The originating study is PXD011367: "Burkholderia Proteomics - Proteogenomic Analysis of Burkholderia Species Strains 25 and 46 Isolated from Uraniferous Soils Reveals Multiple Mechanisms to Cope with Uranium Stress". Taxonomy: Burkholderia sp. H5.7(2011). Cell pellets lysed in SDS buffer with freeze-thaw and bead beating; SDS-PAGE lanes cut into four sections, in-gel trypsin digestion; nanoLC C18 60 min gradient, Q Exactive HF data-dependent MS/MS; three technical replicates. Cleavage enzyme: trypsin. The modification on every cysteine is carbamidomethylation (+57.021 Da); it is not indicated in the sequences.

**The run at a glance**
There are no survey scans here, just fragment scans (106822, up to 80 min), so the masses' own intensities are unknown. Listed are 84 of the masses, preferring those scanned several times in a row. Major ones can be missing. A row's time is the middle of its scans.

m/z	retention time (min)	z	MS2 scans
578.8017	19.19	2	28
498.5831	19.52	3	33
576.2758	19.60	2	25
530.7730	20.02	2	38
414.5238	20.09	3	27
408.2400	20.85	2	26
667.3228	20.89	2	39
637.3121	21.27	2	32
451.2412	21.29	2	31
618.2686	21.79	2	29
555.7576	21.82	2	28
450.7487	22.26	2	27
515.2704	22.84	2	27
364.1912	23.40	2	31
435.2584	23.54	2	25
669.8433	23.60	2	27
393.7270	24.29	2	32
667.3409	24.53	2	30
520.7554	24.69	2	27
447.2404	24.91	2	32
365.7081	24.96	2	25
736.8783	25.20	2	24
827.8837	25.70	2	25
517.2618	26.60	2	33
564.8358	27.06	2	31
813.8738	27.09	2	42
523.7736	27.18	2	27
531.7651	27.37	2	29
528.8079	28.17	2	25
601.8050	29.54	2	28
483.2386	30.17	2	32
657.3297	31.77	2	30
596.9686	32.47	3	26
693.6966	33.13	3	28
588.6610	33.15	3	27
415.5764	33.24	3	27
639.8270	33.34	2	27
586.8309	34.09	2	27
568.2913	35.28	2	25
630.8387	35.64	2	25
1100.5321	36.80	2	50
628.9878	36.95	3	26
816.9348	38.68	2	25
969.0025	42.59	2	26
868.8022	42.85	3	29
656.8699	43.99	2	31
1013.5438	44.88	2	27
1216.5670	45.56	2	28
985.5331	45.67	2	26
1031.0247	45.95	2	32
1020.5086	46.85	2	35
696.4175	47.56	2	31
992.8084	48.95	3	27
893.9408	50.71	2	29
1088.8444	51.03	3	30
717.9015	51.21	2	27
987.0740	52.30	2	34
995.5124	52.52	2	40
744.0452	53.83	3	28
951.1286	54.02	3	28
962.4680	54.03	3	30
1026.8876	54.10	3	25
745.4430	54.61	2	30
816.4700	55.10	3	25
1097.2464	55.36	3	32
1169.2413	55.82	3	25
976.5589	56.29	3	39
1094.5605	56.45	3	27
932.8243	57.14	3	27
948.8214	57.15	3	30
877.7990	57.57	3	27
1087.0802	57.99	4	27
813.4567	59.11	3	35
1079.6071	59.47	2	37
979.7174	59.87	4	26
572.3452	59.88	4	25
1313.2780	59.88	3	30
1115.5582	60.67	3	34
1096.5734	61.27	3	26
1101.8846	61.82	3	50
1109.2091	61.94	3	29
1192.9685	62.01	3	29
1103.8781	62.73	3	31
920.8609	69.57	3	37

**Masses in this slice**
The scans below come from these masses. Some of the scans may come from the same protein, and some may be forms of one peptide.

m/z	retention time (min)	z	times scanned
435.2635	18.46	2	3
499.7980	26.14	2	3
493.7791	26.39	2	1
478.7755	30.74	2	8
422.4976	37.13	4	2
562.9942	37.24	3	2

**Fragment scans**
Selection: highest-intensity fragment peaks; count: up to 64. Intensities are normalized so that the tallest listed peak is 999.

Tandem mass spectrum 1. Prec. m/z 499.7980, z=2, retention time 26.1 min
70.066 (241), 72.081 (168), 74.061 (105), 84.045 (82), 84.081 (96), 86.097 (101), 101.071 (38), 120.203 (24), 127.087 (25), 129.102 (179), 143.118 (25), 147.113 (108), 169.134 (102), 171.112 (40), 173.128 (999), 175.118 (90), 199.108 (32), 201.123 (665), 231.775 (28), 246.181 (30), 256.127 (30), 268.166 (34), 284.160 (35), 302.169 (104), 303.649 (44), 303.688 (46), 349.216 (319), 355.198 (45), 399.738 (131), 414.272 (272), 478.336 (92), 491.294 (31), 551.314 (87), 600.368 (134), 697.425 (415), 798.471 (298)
Annotation:
mz,ion
147.113,y1+
246.181,y2+
414.272,y4+
600.368,y6+
697.425,y7+
349.216,y7++
798.471,y8+
399.738,y8++
201.123,b2+
302.169,b3+
129.102,y1-H2O+
284.160,b3-H2O+
74.061,a1+
173.128,a2+
143.118,int AV-CO
171.112,int AV
199.108,int TP
256.127,int SPA
268.166,int PAV
355.198,int VSPA
551.314,int PVSPAV
70.066,immonium P
72.081,immonium V
84.081,immonium K-NH3
Best match: TVTPVSPAVK [very high, 99%]
Source protein: Alpha-2-macroglobulin (WL73_28320, A0A119M7U7, Burkholderia ubonensis)

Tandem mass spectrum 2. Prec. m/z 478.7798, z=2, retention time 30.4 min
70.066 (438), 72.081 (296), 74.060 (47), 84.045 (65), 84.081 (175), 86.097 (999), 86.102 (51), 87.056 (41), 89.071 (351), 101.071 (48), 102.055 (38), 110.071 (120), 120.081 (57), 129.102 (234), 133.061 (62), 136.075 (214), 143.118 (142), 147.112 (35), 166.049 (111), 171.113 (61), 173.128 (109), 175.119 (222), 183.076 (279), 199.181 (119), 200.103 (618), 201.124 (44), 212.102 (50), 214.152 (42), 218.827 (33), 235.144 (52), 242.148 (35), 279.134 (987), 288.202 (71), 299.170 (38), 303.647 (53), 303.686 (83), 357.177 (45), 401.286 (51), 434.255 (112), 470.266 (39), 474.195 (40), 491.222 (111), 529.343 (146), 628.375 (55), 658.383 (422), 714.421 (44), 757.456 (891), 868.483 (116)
Annotation:
mz,ion
175.119,y1+
288.202,y2+
401.286,y3+
529.343,y4+
658.383,y5+
757.456,y6+
200.103,b2+
299.170,b3+
868.483,y7-NH3+
434.255,y7-H2O++
183.076,b2-NH3+
470.266,precursor-NH3++
242.148,int QI
357.177,int QVE
72.081,immonium V
84.045,immonium E-H2O
86.097,immonium L/I
101.071,immonium Q
102.055,immonium E
Best match: AQVEQILR [very high, 99%]
Source protein: Alpha-2-macroglobulin (WL73_28320, A0A119M7U7, Burkholderia ubonensis)

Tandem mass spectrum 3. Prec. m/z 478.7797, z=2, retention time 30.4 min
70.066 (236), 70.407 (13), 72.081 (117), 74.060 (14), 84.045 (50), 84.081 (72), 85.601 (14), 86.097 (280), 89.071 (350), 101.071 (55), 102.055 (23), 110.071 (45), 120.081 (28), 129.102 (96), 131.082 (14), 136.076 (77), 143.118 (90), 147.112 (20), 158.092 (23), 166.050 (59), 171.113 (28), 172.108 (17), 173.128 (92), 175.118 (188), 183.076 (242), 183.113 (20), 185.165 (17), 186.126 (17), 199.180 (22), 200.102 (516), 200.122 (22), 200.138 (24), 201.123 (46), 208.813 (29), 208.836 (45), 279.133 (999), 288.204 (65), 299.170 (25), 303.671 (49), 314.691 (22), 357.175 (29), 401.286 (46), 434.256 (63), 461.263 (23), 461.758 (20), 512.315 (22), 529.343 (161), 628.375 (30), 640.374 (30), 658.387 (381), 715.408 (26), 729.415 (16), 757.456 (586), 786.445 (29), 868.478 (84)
The same precursor as scan 2 and at about the same time. Shared peaks include that scan's b2+, b3+, y1+, y2+, y3+, y4+, y5+ and y6+.
Annotation:
mz,ion
175.118,y1+
288.204,y2+
401.286,y3+
529.343,y4+
658.387,y5+
757.456,y6+
200.102,b2+
299.170,b3+
158.092,y1-NH3+
512.315,y4-NH3+
640.374,y5-H2O+
434.256,y7-H2O++
183.076,b2-NH3+
172.108,a2+
357.175,int QVE
72.081,immonium V
84.045,immonium E-H2O
86.097,immonium L/I
101.071,immonium Q
102.055,immonium E
Best match: AQVEQILR [very high, 99%]
Source protein: Alpha-2-macroglobulin (WL73_28320, A0A119M7U7, Burkholderia ubonensis)

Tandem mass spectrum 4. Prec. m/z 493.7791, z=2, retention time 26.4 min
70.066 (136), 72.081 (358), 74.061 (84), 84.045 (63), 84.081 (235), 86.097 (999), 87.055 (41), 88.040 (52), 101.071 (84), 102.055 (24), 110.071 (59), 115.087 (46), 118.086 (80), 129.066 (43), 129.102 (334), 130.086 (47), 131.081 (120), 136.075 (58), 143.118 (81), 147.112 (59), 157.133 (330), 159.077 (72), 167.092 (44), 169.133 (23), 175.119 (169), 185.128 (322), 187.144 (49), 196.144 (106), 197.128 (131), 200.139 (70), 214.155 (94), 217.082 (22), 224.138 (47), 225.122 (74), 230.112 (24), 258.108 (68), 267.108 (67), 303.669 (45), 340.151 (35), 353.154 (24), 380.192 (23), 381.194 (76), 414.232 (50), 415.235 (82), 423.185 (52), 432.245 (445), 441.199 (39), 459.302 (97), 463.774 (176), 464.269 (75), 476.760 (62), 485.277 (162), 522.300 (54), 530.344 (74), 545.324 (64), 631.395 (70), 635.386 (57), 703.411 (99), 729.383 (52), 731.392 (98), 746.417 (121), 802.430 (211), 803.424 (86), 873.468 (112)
Annotation:
mz,ion
147.112,y1+
432.245,y4+
545.324,y5+
731.392,y7+
802.430,y8+
873.468,y9+
185.128,b2+
129.102,y1-H2O+
130.086,y1-NH3+
414.232,y4-H2O+
157.133,a2+
258.108,int AGE
70.066,immonium P
74.061,immonium T
84.045,immonium E-H2O
84.081,immonium K-NH3
86.097,immonium L/I
102.055,immonium E
Best match: IAAGEIPSTK [very high, 99%]
Source protein: HIT domain protein (DM43_6183, A0AA88Z701, Burkholderia cepacia)

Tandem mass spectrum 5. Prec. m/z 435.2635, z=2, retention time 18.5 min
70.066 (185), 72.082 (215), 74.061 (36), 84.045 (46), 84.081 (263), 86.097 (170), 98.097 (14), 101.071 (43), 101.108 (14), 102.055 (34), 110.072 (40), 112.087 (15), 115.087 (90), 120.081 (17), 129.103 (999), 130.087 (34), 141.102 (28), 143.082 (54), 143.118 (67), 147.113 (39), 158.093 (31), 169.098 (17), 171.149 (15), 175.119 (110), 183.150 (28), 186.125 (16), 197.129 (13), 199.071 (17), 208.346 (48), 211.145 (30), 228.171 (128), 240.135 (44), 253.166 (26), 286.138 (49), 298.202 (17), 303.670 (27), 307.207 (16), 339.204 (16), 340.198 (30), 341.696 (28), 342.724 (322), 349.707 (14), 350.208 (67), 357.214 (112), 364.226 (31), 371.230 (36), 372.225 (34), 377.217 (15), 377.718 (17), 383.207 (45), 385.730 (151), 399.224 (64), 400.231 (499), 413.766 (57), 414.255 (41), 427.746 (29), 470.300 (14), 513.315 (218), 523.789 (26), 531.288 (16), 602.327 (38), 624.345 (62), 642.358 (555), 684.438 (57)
Annotation: nothing assigned
Best match: no peptide assigned

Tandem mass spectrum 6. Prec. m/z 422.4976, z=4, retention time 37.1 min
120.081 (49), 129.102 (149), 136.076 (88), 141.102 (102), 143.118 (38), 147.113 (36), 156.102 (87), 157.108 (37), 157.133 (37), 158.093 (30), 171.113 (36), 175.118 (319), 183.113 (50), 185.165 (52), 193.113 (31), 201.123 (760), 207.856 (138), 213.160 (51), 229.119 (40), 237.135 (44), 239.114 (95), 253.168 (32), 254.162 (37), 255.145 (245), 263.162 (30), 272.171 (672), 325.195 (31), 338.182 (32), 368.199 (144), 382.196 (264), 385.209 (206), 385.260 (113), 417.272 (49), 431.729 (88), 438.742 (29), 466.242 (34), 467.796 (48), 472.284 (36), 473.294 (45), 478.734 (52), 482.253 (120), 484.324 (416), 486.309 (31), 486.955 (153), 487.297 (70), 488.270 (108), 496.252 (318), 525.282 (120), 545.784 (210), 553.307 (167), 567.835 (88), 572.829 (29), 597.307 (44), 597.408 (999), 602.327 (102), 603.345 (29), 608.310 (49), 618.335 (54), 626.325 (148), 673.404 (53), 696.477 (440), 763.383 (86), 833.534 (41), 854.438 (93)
Annotation:
mz,ion
175.118,y1+
272.171,y2+
385.260,y3+
484.324,y4+
597.408,y5+
696.477,y6+
833.534,y7+
417.272,y7++
467.796,y8++
567.835,y10++
486.955,y13+++
229.119,b2+
193.113,b3++
553.307,b5+
854.438,b8+
496.252,b9++
545.784,b10++
602.327,b11++
157.108,y1-H2O+
158.093,y1-NH3+
254.162,y2-H2O+
255.145,y2-NH3+
201.123,a2+
185.165,int VL-CO
213.160,int VL
237.135,int HV
239.114,int TH
338.182,int THV
Best match: DIRPAAETHVLVIPR [very high, 99%]
Source protein: HIT domain protein (DM43_6183, A0AA88Z701, Burkholderia cepacia)

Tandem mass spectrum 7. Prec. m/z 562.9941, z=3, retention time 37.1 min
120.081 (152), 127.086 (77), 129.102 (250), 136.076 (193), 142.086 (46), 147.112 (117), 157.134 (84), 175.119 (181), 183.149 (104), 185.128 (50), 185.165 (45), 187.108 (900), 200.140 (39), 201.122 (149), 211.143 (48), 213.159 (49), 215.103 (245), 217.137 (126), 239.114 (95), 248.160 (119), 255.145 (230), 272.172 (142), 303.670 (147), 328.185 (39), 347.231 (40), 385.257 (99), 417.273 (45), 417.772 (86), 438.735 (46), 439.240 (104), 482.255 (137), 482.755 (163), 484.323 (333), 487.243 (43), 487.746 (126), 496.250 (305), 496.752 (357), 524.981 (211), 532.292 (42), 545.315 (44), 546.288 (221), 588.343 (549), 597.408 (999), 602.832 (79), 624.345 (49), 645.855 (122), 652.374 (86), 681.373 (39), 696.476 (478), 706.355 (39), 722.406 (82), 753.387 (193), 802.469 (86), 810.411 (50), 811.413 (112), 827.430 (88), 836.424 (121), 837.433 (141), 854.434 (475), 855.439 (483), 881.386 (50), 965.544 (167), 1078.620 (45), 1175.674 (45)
Same neutral mass as scan 6, at another charge and at about the same time. Shared peaks include scan 6's b9++, y1+, y2+, y3+, y4+, y5+, y6+ and y7++.
Annotation:
mz,ion
175.119,y1+
272.172,y2+
385.257,y3+
484.323,y4+
597.408,y5+
696.476,y6+
417.273,y7++
624.345,b6+
753.387,b7+
854.434,b8+
496.250,b9++
255.145,y2-NH3+
303.670,b6-H2O++
836.424,b8-H2O+
487.243,b9-H2O++
201.122,a2+
496.752,b9++ isotope
855.439,b8+ isotope
Best match: DIRPAAETHVLVIPR [very high, 99%]
Source protein: HIT domain protein (DM43_6183, A0AA88Z701, Burkholderia cepacia)

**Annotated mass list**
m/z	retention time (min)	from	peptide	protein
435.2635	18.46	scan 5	unlabelled	-
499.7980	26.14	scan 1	TVTPVSPAVK	Alpha-2-macroglobulin (A0A119M7U7)
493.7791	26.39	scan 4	IAAGEIPSTK	HIT domain protein (A0AA88Z701)
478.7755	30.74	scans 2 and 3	AQVEQILR	Alpha-2-macroglobulin (A0A119M7U7)
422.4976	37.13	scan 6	DIRPAAETHVLVIPR	HIT domain protein (A0AA88Z701)
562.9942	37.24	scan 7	DIRPAAETHVLVIPR	HIT domain protein (A0AA88Z701)

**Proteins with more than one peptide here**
- Scans 1, 2 and 3: 2 peptides of Alpha-2-macroglobulin (WL73_28320, A0A119M7U7, Burkholderia ubonensis). These scans cover residues 1686-1693 and 1878-1887 of its 2017 residues.
- Scans 4, 6 and 7: 2 peptides of HIT domain protein (DM43_6183, A0AA88Z701, Burkholderia cepacia). These scans cover residues 12-21 and 33-47 of its 121 residues.